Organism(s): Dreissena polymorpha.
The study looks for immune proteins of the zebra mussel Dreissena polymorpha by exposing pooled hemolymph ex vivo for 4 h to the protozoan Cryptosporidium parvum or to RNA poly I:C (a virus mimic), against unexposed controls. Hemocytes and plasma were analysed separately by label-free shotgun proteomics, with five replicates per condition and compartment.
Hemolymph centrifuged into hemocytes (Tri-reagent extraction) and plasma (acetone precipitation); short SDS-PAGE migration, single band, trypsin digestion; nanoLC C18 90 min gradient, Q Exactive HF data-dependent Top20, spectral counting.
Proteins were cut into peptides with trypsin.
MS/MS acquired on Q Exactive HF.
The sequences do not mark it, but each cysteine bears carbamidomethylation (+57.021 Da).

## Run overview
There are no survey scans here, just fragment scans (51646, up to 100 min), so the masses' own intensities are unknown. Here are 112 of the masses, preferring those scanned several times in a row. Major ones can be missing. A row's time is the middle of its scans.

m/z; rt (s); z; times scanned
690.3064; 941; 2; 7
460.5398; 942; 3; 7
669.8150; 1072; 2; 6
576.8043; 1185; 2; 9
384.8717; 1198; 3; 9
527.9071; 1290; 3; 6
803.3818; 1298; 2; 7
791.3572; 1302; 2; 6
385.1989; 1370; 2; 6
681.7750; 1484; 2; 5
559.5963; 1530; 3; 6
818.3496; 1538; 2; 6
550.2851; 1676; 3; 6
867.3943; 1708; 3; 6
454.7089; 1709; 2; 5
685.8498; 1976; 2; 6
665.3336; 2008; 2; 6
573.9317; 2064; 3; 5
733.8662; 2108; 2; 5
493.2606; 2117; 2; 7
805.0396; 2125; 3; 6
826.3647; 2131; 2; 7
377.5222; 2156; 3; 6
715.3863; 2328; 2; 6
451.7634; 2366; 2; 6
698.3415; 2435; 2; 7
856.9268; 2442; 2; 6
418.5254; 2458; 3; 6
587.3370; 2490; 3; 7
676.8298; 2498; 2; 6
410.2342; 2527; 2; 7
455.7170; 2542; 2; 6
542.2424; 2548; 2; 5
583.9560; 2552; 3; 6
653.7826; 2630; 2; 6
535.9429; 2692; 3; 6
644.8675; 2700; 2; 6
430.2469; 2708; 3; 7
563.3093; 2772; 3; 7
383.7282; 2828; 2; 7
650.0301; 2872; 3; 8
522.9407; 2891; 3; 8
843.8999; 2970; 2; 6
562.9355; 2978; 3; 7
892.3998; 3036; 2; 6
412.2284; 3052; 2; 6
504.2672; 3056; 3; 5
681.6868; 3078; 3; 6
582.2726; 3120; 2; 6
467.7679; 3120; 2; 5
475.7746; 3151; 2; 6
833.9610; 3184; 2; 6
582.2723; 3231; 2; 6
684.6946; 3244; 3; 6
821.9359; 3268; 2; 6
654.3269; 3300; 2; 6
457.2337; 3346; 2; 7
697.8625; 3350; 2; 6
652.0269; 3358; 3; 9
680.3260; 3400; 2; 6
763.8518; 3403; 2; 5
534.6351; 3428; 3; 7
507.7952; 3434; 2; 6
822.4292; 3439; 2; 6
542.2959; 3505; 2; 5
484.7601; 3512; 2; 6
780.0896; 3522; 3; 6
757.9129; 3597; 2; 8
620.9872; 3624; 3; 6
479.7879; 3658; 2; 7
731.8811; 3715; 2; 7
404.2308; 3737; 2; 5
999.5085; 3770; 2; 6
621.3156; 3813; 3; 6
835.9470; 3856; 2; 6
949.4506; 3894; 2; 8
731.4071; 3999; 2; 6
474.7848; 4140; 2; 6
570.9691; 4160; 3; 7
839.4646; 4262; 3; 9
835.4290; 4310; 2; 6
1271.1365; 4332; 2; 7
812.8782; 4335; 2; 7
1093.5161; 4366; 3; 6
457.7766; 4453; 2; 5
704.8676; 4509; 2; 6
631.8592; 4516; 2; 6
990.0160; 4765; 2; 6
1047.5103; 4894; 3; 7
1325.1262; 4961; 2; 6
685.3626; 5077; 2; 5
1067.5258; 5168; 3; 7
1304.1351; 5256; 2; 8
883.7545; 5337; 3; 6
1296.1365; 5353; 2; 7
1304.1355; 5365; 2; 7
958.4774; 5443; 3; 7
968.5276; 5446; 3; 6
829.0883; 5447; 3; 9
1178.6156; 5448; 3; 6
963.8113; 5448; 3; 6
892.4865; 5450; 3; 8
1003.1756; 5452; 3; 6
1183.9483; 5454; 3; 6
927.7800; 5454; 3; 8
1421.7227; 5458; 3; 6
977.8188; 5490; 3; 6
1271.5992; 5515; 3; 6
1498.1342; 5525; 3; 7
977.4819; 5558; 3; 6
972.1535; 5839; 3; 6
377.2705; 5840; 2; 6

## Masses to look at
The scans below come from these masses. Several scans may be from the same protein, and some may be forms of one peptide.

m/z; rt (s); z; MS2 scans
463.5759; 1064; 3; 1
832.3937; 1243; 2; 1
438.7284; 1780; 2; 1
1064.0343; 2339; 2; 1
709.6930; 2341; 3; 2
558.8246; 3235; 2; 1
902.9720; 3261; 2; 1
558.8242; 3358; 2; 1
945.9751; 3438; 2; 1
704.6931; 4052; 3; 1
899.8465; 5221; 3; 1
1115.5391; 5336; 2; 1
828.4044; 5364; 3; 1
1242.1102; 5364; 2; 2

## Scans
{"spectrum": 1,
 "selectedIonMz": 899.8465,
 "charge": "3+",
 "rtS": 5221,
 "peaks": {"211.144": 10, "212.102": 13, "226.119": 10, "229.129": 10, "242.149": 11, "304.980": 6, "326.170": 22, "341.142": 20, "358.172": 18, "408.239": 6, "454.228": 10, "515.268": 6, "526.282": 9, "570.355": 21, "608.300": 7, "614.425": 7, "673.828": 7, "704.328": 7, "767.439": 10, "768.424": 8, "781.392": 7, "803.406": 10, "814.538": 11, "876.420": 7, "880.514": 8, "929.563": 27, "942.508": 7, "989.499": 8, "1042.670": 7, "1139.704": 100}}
Annotated peaks: 614.425 is y5, 814.538 is y7, 929.563 is y8, 1042.670 is y9, 1139.704 is y10, 570.355 is y10(2+), 229.129 is b2, 358.172 is b3, 673.828 is b12(2+), 942.508 is b17(2+), 212.102 is b2-NH3, 341.142 is b3-NH3, 454.228 is b4-NH3, 211.144 is internal PL, 242.149 is internal LQ, 326.170 is internal PLD
Call: GK[+43.0058]ELTAIM[+15.9949]EKGELVPLDTVLQLLK
How sure: 30%
Other contenders: [+43.0058]-GKELTAIM[+15.9949]EKGELVPLDTVLQLLK (confidence 5%)
Same sequence; the site is what is uncertain.
Source protein: adenylate kinase (DPMN_152544, A0A9D4FHM8), if the peptide is right

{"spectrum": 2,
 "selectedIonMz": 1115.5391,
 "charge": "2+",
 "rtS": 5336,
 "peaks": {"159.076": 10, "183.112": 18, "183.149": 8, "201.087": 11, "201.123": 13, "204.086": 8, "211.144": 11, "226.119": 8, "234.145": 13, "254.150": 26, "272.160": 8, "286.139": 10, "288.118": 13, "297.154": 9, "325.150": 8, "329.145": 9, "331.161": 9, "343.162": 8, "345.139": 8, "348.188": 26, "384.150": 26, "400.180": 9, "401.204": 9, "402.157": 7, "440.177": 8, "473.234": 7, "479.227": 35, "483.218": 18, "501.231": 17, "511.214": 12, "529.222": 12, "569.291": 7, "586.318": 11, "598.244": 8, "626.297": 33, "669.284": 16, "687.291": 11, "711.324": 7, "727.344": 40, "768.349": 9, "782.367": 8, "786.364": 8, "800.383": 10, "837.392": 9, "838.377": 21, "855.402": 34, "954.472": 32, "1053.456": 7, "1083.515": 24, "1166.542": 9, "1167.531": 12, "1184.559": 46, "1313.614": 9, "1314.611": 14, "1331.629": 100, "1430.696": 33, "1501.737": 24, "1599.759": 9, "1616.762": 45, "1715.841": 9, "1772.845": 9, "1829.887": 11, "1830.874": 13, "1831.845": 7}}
Annotated peaks: 234.145 is y2, 348.188 is y3, 479.227 is y4, 626.297 is y5, 727.344 is y6, 855.402 is y7, 954.472 is y8, 1083.515 is y9, 1184.559 is y10, 1331.629 is y11, 1430.696 is y12, 1501.737 is y13, 1616.762 is y14, 1715.841 is y15, 1772.845 is y16, 1829.887 is y17, 201.123 is b2, 272.160 is b3, 401.204 is b4, 800.383 is b9, 331.161 is y3-NH3, 837.392 is y7-H2O, 838.377 is y7-NH3, 1166.542 is y10-H2O, 1167.531 is y10-NH3, 1313.614 is y11-H2O, 1314.611 is y11-NH3, 183.112 is b2-H2O, 254.150 is b3-H2O, 711.324 is b8-H2O, 782.367 is b9-H2O, 159.076 is internal SA, 201.087 is internal AE, 286.139 is internal VDA, 288.118 is internal SAE, 329.145 is internal GGVD, 343.162 is internal EGGV, 345.139 is internal SAEG
Call: ISAEGGVDAVFTEVQTFMNSK
How sure: 99%
Source protein: adenylate kinase (DPMN_152544, A0A9D4FHM8)

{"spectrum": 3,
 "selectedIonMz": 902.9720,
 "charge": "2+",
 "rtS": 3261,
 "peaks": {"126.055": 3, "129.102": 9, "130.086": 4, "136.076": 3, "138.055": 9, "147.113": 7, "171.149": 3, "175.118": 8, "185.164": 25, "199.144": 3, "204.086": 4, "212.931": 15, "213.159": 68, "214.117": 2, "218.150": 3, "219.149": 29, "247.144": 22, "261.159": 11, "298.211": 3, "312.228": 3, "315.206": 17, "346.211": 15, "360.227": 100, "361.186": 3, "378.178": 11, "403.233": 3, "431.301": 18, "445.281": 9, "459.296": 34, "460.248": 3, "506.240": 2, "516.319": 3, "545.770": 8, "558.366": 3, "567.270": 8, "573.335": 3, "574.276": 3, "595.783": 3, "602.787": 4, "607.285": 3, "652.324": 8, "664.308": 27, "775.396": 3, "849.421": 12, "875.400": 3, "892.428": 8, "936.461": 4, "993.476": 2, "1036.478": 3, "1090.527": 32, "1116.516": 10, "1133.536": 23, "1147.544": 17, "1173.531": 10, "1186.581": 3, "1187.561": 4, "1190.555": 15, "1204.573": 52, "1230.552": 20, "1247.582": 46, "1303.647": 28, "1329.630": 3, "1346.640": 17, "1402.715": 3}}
Annotated peaks: no ion series assigned
Call: unidentified

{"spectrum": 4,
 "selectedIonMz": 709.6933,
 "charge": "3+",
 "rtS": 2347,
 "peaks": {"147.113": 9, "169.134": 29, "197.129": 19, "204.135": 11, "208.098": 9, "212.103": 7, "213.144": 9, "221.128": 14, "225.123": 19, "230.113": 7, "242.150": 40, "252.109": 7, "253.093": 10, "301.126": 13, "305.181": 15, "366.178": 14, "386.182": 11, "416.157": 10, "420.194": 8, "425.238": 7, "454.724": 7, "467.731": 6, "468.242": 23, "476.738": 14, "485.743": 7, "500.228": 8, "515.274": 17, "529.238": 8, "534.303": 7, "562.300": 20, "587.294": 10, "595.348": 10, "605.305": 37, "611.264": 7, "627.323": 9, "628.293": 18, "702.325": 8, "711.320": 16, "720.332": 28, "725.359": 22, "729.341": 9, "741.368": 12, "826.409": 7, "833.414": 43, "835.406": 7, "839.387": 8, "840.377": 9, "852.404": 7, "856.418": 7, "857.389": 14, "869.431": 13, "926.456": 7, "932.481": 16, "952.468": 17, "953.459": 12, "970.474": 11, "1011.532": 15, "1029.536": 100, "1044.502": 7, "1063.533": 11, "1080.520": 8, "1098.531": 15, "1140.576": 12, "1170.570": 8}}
Annotated peaks: 147.113 is y1, 204.135 is y2, 305.181 is y3, 468.242 is y4, 605.305 is y5, 720.332 is y6, 833.414 is y7, 932.481 is y8, 1029.536 is y9, 515.274 is y9(2+), 242.150 is b2, 627.323 is b5, 741.368 is b6, 869.431 is b7, 970.474 is b8, 485.743 is b8(2+), 1098.531 is b9, 587.294 is y5-H2O, 702.325 is y6-H2O, 1011.532 is y9-H2O, 1140.576 is y10-NH3, 225.123 is b2-NH3, 852.404 is b7-NH3, 952.468 is b8-H2O, 476.738 is b8-H2O(2+), 1080.520 is b9-H2O, 169.134 is internal PV-CO, 197.129 is internal PV, 212.103 is internal QT-H2O, 230.113 is internal QT, 252.109 is internal HN, 253.093 is internal DH, 366.178 is internal IDH, 386.182 is internal TFH, 416.157 is internal DHY, 425.238 is internal PVID, 500.228 is internal TFHN, 529.238 is internal IDHY, 562.300 is internal PVIDH, 725.359 is internal PVIDHY
Call: LQTFHNQTQPVIDHYTGK
How sure: 99%
Source protein: adenylate kinase (DPMN_152544, A0A9D4FHM8)

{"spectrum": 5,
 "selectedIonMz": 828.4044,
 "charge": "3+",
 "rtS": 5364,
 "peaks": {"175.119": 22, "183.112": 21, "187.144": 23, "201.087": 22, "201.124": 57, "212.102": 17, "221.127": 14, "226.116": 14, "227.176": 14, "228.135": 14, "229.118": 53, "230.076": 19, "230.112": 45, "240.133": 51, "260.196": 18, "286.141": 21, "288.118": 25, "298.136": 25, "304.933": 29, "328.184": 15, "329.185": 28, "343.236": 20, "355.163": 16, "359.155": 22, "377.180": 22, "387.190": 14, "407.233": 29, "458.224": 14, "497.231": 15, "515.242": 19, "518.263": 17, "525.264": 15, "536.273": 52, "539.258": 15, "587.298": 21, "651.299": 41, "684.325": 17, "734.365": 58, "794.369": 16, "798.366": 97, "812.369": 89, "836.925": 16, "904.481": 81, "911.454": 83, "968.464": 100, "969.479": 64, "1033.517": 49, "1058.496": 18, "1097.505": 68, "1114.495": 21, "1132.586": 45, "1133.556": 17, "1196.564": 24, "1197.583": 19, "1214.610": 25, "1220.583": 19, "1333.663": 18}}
Annotated peaks: 260.196 is y2, 407.233 is y3, 536.273 is y4, 651.299 is y5, 798.366 is y6, 968.464 is y8, 1097.505 is y9, 1196.564 is y10, 387.190 is b4, 458.224 is b5, 515.242 is b6, 812.369 is b9, 911.454 is b10, 1058.496 is b11, 518.263 is y4-H2O, 587.298 is y5-CH4SO, 734.365 is y6-CH4SO, 1033.517 is y9-CH4SO, 1132.586 is y10-CH4SO, 240.133 is b3-H2O, 497.231 is b6-H2O, 794.369 is b9-H2O, 201.087 is internal AE, 201.124 is internal EV-CO, 212.102 is internal TQ-H2O, 226.116 is internal AGP, 228.135 is internal QV, 229.118 is internal EV, 230.112 is internal TQ, 286.141 is internal VEG, 288.118 is internal SAE, 298.136 is internal PAE, 355.163 is internal EAGP, 359.155 is internal SAEA, 377.180 is internal FTQ
Call: VSAEAGPAEVFTQVEGIFDEM[+15.9949]LK
How sure: 99%
Source protein: adenylate kinase (DPMN_152544, A0A9D4FHM8)

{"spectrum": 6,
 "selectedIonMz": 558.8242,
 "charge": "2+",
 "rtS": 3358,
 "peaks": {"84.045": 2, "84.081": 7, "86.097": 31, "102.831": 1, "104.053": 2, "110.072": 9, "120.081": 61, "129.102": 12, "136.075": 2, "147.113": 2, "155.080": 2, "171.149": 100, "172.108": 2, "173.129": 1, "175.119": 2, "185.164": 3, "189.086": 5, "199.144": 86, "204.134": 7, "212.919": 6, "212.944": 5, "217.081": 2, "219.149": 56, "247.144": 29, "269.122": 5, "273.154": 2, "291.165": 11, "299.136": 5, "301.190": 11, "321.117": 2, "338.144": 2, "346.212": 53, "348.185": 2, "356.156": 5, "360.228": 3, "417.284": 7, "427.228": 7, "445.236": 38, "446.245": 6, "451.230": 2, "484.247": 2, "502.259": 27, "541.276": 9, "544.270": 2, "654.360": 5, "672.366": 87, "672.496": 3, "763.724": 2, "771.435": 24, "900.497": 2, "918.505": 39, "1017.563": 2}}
Annotated peaks: 147.113 is y1, 204.134 is y2, 291.165 is y3, 348.185 is y4, 445.236 is y5, 502.259 is y6, 672.366 is y8, 771.435 is y9, 918.505 is y10, 1017.563 is y11, 199.144 is b2, 346.212 is b3, 129.102 is y1-H2O, 273.154 is y3-H2O, 427.228 is y5-H2O, 484.247 is y6-H2O, 541.276 is y7-H2O, 654.360 is y8-H2O, 900.497 is y10-H2O, 171.149 is a2, 155.080 is internal GP, 219.149 is internal VF-CO, 247.144 is internal VF, 269.122 is internal GGPG, 299.136 is internal GPGS, 360.228 is internal FVI, 84.081 is K-NH3 immonium, 86.097 is L/I immonium, 120.081 is F immonium
Call: VVFVIGGPGSGK
How sure: 99%
Source protein: adenylate kinase (DPMN_152544, A0A9D4FHM8)

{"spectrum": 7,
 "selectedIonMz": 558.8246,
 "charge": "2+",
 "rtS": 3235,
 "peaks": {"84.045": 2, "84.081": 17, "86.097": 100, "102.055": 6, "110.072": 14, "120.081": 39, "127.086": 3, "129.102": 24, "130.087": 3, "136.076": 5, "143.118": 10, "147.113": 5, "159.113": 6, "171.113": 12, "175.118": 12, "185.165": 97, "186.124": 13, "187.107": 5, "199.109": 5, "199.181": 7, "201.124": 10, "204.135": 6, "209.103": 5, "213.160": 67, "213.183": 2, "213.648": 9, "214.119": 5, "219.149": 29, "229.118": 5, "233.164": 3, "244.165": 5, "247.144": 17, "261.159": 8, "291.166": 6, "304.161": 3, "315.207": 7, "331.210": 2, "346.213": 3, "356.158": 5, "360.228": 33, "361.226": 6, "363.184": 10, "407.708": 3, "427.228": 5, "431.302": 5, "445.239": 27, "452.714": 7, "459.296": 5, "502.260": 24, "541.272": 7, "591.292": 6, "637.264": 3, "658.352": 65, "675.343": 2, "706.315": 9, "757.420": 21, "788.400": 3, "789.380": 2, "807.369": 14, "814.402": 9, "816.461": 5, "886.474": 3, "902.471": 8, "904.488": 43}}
Annotated peaks: 147.113 is y1, 204.135 is y2, 291.166 is y3, 445.239 is y5, 502.260 is y6, 658.352 is y8, 757.420 is y9, 904.488 is y10, 213.160 is b2, 360.228 is b3, 459.296 is b4, 129.102 is y1-H2O, 130.087 is y1-NH3, 186.124 is y2-H2O, 187.107 is y2-NH3, 427.228 is y5-H2O, 541.272 is y7-H2O, 886.474 is y10-H2O, 185.165 is a2, 431.302 is a4, 214.119 is internal VGG, 219.149 is internal FV-CO, 233.164 is internal IF-CO, 247.144 is internal FV, 261.159 is internal IF, 346.213 is internal FVV, 84.081 is K-NH3 immonium, 86.097 is L/I immonium, 120.081 is F immonium
Call: VIFVVGGPGSGK
How sure: 99%
Source protein: adenylate kinase (DPMN_152544, A0A9D4FHM8)
Probably co-isolated: LVPTDLDGMR (2+, m/z 558.79): 175.118 is y1, 363.184 is y3, 591.292 is y5, 706.315 is y6, 807.369 is y7

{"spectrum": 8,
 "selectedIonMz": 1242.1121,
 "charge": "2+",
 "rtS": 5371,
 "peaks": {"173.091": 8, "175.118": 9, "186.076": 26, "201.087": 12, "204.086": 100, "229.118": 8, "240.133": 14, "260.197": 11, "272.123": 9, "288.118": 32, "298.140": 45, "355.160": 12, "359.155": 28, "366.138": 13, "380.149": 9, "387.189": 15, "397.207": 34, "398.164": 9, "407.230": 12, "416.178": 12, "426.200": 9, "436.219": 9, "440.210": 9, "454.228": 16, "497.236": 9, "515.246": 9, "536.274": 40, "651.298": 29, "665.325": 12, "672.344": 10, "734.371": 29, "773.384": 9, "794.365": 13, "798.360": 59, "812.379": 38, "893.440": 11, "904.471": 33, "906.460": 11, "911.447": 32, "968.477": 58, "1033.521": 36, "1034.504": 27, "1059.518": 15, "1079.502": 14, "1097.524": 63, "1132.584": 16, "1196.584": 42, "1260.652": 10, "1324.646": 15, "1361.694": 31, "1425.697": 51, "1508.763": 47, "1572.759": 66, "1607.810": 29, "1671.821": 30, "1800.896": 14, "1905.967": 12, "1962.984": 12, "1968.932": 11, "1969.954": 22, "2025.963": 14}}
The same neutral mass as scan 5, at another charge and at about the same time. Recurring here: that scan's y2, y3, y4, y5, y6, y8, y9 and y10.
Annotated peaks: 260.197 is y2, 407.230 is y3, 536.274 is y4, 651.298 is y5, 798.360 is y6, 968.477 is y8, 1097.524 is y9, 1196.584 is y10, 1324.646 is y11, 1425.697 is y12, 1671.821 is y14, 1800.896 is y15, 1968.932 is y17, 2025.963 is y18, 387.189 is b4, 515.246 is b6, 812.379 is b9, 911.447 is b10, 1572.759 is b16, 734.371 is y6-CH4SO, 1033.521 is y9-CH4SO, 1079.502 is y9-H2O, 1132.584 is y10-CH4SO, 1260.652 is y11-CH4SO, 1361.694 is y12-CH4SO, 1508.763 is y13-CH4SO, 240.133 is b3-H2O, 440.210 is b5-H2O, 497.236 is b6-H2O, 665.325 is b8-H2O, 794.365 is b9-H2O, 893.440 is b10-H2O, 173.091 is internal AE-CO, 201.087 is internal AE, 229.118 is internal EV, 272.123 is internal AEA, 288.118 is internal SAE, 298.140 is internal PAE, 355.160 is internal EAGP, 359.155 is internal SAEA, 397.207 is internal PAEV
Call: VSAEAGPAEVFTQVEGIFDEM[+15.9949]LK
How sure: 90%
Source protein: adenylate kinase (DPMN_152544, A0A9D4FHM8)

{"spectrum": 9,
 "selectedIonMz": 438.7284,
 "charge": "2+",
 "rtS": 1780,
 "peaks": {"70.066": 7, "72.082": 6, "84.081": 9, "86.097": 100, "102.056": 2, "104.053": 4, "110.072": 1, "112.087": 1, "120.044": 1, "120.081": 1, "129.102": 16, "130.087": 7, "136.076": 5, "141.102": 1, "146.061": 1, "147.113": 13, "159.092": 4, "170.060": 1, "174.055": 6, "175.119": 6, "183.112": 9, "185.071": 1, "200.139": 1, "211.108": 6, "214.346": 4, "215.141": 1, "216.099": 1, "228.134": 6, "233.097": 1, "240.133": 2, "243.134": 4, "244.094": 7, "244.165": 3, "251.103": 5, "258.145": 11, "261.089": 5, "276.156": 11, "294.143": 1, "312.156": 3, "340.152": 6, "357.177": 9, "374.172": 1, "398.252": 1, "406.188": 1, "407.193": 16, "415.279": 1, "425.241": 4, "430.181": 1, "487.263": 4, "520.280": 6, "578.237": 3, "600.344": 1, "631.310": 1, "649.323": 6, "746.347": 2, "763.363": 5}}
Annotated peaks: 147.113 is y1, 276.156 is y2, 407.193 is y3, 520.280 is y4, 649.323 is y5, 763.363 is y6, 228.134 is b2, 357.177 is b3, 129.102 is y1-H2O, 130.087 is y1-NH3, 258.145 is y2-H2O, 631.310 is y5-H2O, 211.108 is b2-NH3, 340.152 is b3-NH3, 200.139 is a2, 215.141 is internal EI-CO, 216.099 is internal NE-CO, 233.097 is internal ME-CO, 243.134 is internal EI, 244.094 is internal NE, 261.089 is internal ME, 374.172 is internal EIM, 84.081 is K-NH3 immonium, 86.097 is L/I immonium, 102.056 is E immonium, 104.053 is M immonium
Call: LNEIMEK
How sure: 99%
Source protein: adenylate kinase (DPMN_152544, A0A9D4FHM8)

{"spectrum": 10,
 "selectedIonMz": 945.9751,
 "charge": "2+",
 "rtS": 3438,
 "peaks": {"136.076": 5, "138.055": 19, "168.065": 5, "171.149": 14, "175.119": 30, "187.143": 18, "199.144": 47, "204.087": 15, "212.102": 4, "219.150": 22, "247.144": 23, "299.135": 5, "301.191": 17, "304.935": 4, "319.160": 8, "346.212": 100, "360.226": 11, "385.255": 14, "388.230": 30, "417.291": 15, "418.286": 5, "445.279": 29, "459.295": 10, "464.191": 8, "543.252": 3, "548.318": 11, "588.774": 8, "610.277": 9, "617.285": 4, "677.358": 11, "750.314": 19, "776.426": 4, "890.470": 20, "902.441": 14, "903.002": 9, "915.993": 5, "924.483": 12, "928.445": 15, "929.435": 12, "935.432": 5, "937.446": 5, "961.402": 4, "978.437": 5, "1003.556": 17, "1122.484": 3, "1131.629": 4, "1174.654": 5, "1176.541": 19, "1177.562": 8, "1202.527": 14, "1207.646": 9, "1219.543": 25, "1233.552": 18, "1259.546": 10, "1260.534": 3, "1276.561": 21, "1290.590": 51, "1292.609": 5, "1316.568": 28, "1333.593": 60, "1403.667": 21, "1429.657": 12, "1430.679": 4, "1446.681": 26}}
Compared with scan 6, this peptide measures about 774.30 Da heavier. The peaks in common include that scan's b2 and b3. Shifted by that mass: that scan's y2 to 978.437 (y8 here), y4 to 1122.484 (y10 here), y5 to 1219.543 (y11 here), y6 to 1276.561 (y12 here), y8 to 1446.681 (y14 here).
Annotated peaks: 175.119 is y1, 464.191 is y3, 750.314 is y6, 978.437 is y8, 1122.484 is y10, 1219.543 is y11, 610.277 is y11(2+), 1276.561 is y12, 1333.593 is y13, 1446.681 is y14, 199.144 is b2, 346.212 is b3, 445.279 is b4, 961.402 is y8-NH3, 1202.527 is y11-NH3, 1259.546 is y12-NH3, 1316.568 is y13-NH3, 1429.657 is y14-NH3, 171.149 is a2, 212.102 is internal GGP, 219.150 is internal VF-CO, 247.144 is internal VF, 299.135 is internal GPGS, 360.226 is internal FVI, 459.295 is internal VFVI
Call: VVFVIGGPGSGK[+43.0058]GTQCER
How sure: 90%
Source protein: adenylate kinase (DPMN_152544, A0A9D4FHM8)

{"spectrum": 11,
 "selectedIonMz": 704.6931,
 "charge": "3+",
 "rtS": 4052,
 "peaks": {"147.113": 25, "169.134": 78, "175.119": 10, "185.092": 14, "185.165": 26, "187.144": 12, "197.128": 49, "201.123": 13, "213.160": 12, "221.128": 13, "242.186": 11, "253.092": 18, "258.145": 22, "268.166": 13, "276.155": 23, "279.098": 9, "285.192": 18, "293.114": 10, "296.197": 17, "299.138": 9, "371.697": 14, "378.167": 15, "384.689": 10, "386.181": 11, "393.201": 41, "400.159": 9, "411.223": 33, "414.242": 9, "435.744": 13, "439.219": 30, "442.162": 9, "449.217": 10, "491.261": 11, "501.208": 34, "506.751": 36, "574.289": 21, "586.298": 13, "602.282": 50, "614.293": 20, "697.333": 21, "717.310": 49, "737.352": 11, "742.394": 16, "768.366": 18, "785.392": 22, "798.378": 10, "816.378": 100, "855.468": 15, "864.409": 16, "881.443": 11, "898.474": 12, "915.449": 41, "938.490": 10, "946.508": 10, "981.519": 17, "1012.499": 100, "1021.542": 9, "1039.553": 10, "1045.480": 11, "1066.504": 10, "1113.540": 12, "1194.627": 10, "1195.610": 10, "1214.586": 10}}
Annotated peaks: 147.113 is y1, 276.155 is y2, 439.219 is y3, 602.282 is y4, 717.310 is y5, 816.378 is y6, 915.449 is y7, 1012.499 is y8, 506.751 is y8(2+), 1113.540 is y9, 1214.586 is y10, 285.192 is b2, 785.392 is b6, 393.201 is b6(2+), 898.474 is b7, 258.145 is y2-H2O, 449.217 is y7-H2O(2+), 268.166 is b2-NH3, 768.366 is b6-NH3, 384.689 is b6-NH3(2+), 881.443 is b7-NH3, 981.519 is b8-H2O, 491.261 is b8-H2O(2+), 169.134 is internal PV-CO, 197.128 is internal PV, 253.092 is internal HD, 279.098 is internal DY, 293.114 is internal YE, 296.197 is internal PVV, 378.167 is internal VDY, 386.181 is internal TFH, 400.159 is internal FHD, 411.223 is internal PVVD, 442.162 is internal DYY, 501.208 is internal TFHD, 574.289 is internal PVVDY, 737.352 is internal PVVDYY
Call: LK[+43.0058]TFHDITTPVVDYYEK
How sure: 90%
Source protein: adenylate kinase (DPMN_152544, A0A9D4FHM8)

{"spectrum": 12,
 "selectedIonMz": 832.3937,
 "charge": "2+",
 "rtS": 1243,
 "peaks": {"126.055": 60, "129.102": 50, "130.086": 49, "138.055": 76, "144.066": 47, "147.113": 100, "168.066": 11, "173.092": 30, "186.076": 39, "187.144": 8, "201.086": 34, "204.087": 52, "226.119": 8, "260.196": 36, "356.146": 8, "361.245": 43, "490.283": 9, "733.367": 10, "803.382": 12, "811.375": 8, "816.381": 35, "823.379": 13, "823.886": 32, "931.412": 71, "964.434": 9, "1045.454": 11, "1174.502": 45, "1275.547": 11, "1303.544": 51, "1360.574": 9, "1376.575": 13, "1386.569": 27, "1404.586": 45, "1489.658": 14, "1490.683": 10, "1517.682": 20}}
Annotated peaks: no ion series assigned
Call: unknown

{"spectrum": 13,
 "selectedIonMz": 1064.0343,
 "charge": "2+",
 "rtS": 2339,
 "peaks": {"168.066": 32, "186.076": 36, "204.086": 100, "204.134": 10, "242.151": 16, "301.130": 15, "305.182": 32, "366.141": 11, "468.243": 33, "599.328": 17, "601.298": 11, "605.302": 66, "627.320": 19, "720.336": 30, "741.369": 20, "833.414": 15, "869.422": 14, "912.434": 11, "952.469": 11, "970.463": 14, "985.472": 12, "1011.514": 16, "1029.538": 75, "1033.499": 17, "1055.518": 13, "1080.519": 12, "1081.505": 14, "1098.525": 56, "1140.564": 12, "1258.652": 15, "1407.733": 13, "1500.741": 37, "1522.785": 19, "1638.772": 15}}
Same neutral mass as scan 4, in a different charge state and at about the same time. Shared peaks include scan 4's b9, y2, y3, y4, y5, y6, y7 and y9.
Annotated peaks: 204.134 is y2, 305.182 is y3, 468.243 is y4, 605.302 is y5, 720.336 is y6, 833.414 is y7, 1029.538 is y9, 1258.652 is y11, 1500.741 is y13, 242.151 is b2, 627.320 is b5, 741.369 is b6, 869.422 is b7, 970.463 is b8, 1098.525 is b9, 1407.733 is b12, 1522.785 is b13, 1011.514 is y9-H2O, 1140.564 is y10-NH3, 952.469 is b8-H2O, 1080.519 is b9-H2O, 1081.505 is b9-NH3, 599.328 is a5, 1055.518 is precursor-NH3(2+), 301.130 is internal HY
Call: LQTFHNQTQPVIDHYTGK
How sure: 99%
Source protein: adenylate kinase (DPMN_152544, A0A9D4FHM8)

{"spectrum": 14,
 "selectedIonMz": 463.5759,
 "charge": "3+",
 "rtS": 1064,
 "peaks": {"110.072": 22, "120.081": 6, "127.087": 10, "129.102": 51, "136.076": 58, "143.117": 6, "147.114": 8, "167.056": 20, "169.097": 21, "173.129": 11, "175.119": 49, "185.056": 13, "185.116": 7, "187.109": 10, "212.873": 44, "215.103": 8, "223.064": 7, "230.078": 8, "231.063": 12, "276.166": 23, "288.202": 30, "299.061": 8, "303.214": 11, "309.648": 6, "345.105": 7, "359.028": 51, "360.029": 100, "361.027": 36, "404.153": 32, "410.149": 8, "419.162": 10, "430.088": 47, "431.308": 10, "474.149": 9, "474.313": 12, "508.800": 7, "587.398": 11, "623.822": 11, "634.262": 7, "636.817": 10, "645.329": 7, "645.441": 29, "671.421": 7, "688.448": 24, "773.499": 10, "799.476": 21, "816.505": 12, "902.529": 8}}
Annotated peaks: 175.119 is y1, 303.214 is y2, 474.313 is y3, 587.398 is y4, 688.448 is y5, 816.505 is y6, 645.329 is y10(2+), 215.103 is b2, 671.421 is y5-NH3, 799.476 is y6-NH3, 636.817 is y10-NH3(2+), 187.109 is a2
Call: VDDNEQTIK[+43.0058]KR
How sure: 85%
Source protein: adenylate kinase (DPMN_152544, A0A9D4FHM8)

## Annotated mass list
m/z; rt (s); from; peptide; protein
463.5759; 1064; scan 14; VDDNEQTIK[+43.0058]KR; adenylate kinase (A0A9D4FHM8)
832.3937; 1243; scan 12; no label; -
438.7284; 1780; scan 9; LNEIMEK; adenylate kinase (A0A9D4FHM8)
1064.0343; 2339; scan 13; LQTFHNQTQPVIDHYTGK; adenylate kinase (A0A9D4FHM8)
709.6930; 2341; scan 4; LQTFHNQTQPVIDHYTGK; adenylate kinase (A0A9D4FHM8)
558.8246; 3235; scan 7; VIFVVGGPGSGK; adenylate kinase (A0A9D4FHM8)
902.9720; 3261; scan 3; no label; -
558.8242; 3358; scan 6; VVFVIGGPGSGK; adenylate kinase (A0A9D4FHM8)
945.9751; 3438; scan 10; VVFVIGGPGSGK[+43.0058]GTQCER; adenylate kinase (A0A9D4FHM8)
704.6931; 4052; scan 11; LK[+43.0058]TFHDITTPVVDYYEK; adenylate kinase (A0A9D4FHM8)
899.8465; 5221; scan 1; GK[+43.0058]ELTAIM[+15.9949]EKGELVPLDTVLQLLK (only a guess); adenylate kinase (A0A9D4FHM8), if the peptide is right
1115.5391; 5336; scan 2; ISAEGGVDAVFTEVQTFMNSK; adenylate kinase (A0A9D4FHM8)
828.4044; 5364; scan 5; VSAEAGPAEVFTQVEGIFDEM[+15.9949]LK; adenylate kinase (A0A9D4FHM8)
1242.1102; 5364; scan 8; VSAEAGPAEVFTQVEGIFDEM[+15.9949]LK; adenylate kinase (A0A9D4FHM8)

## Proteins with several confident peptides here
- Scans 2, 4, 5, 6, 7, 8, 9, 10, 11, 13 and 14: 9 peptides of adenylate kinase (DPMN_152544, A0A9D4FHM8). These scans cover residues 25-42, 165-181, 188-210, 221-232, 268-274, 350-378 and 384-404 of its 406 residues. Scan 1 may belong here too.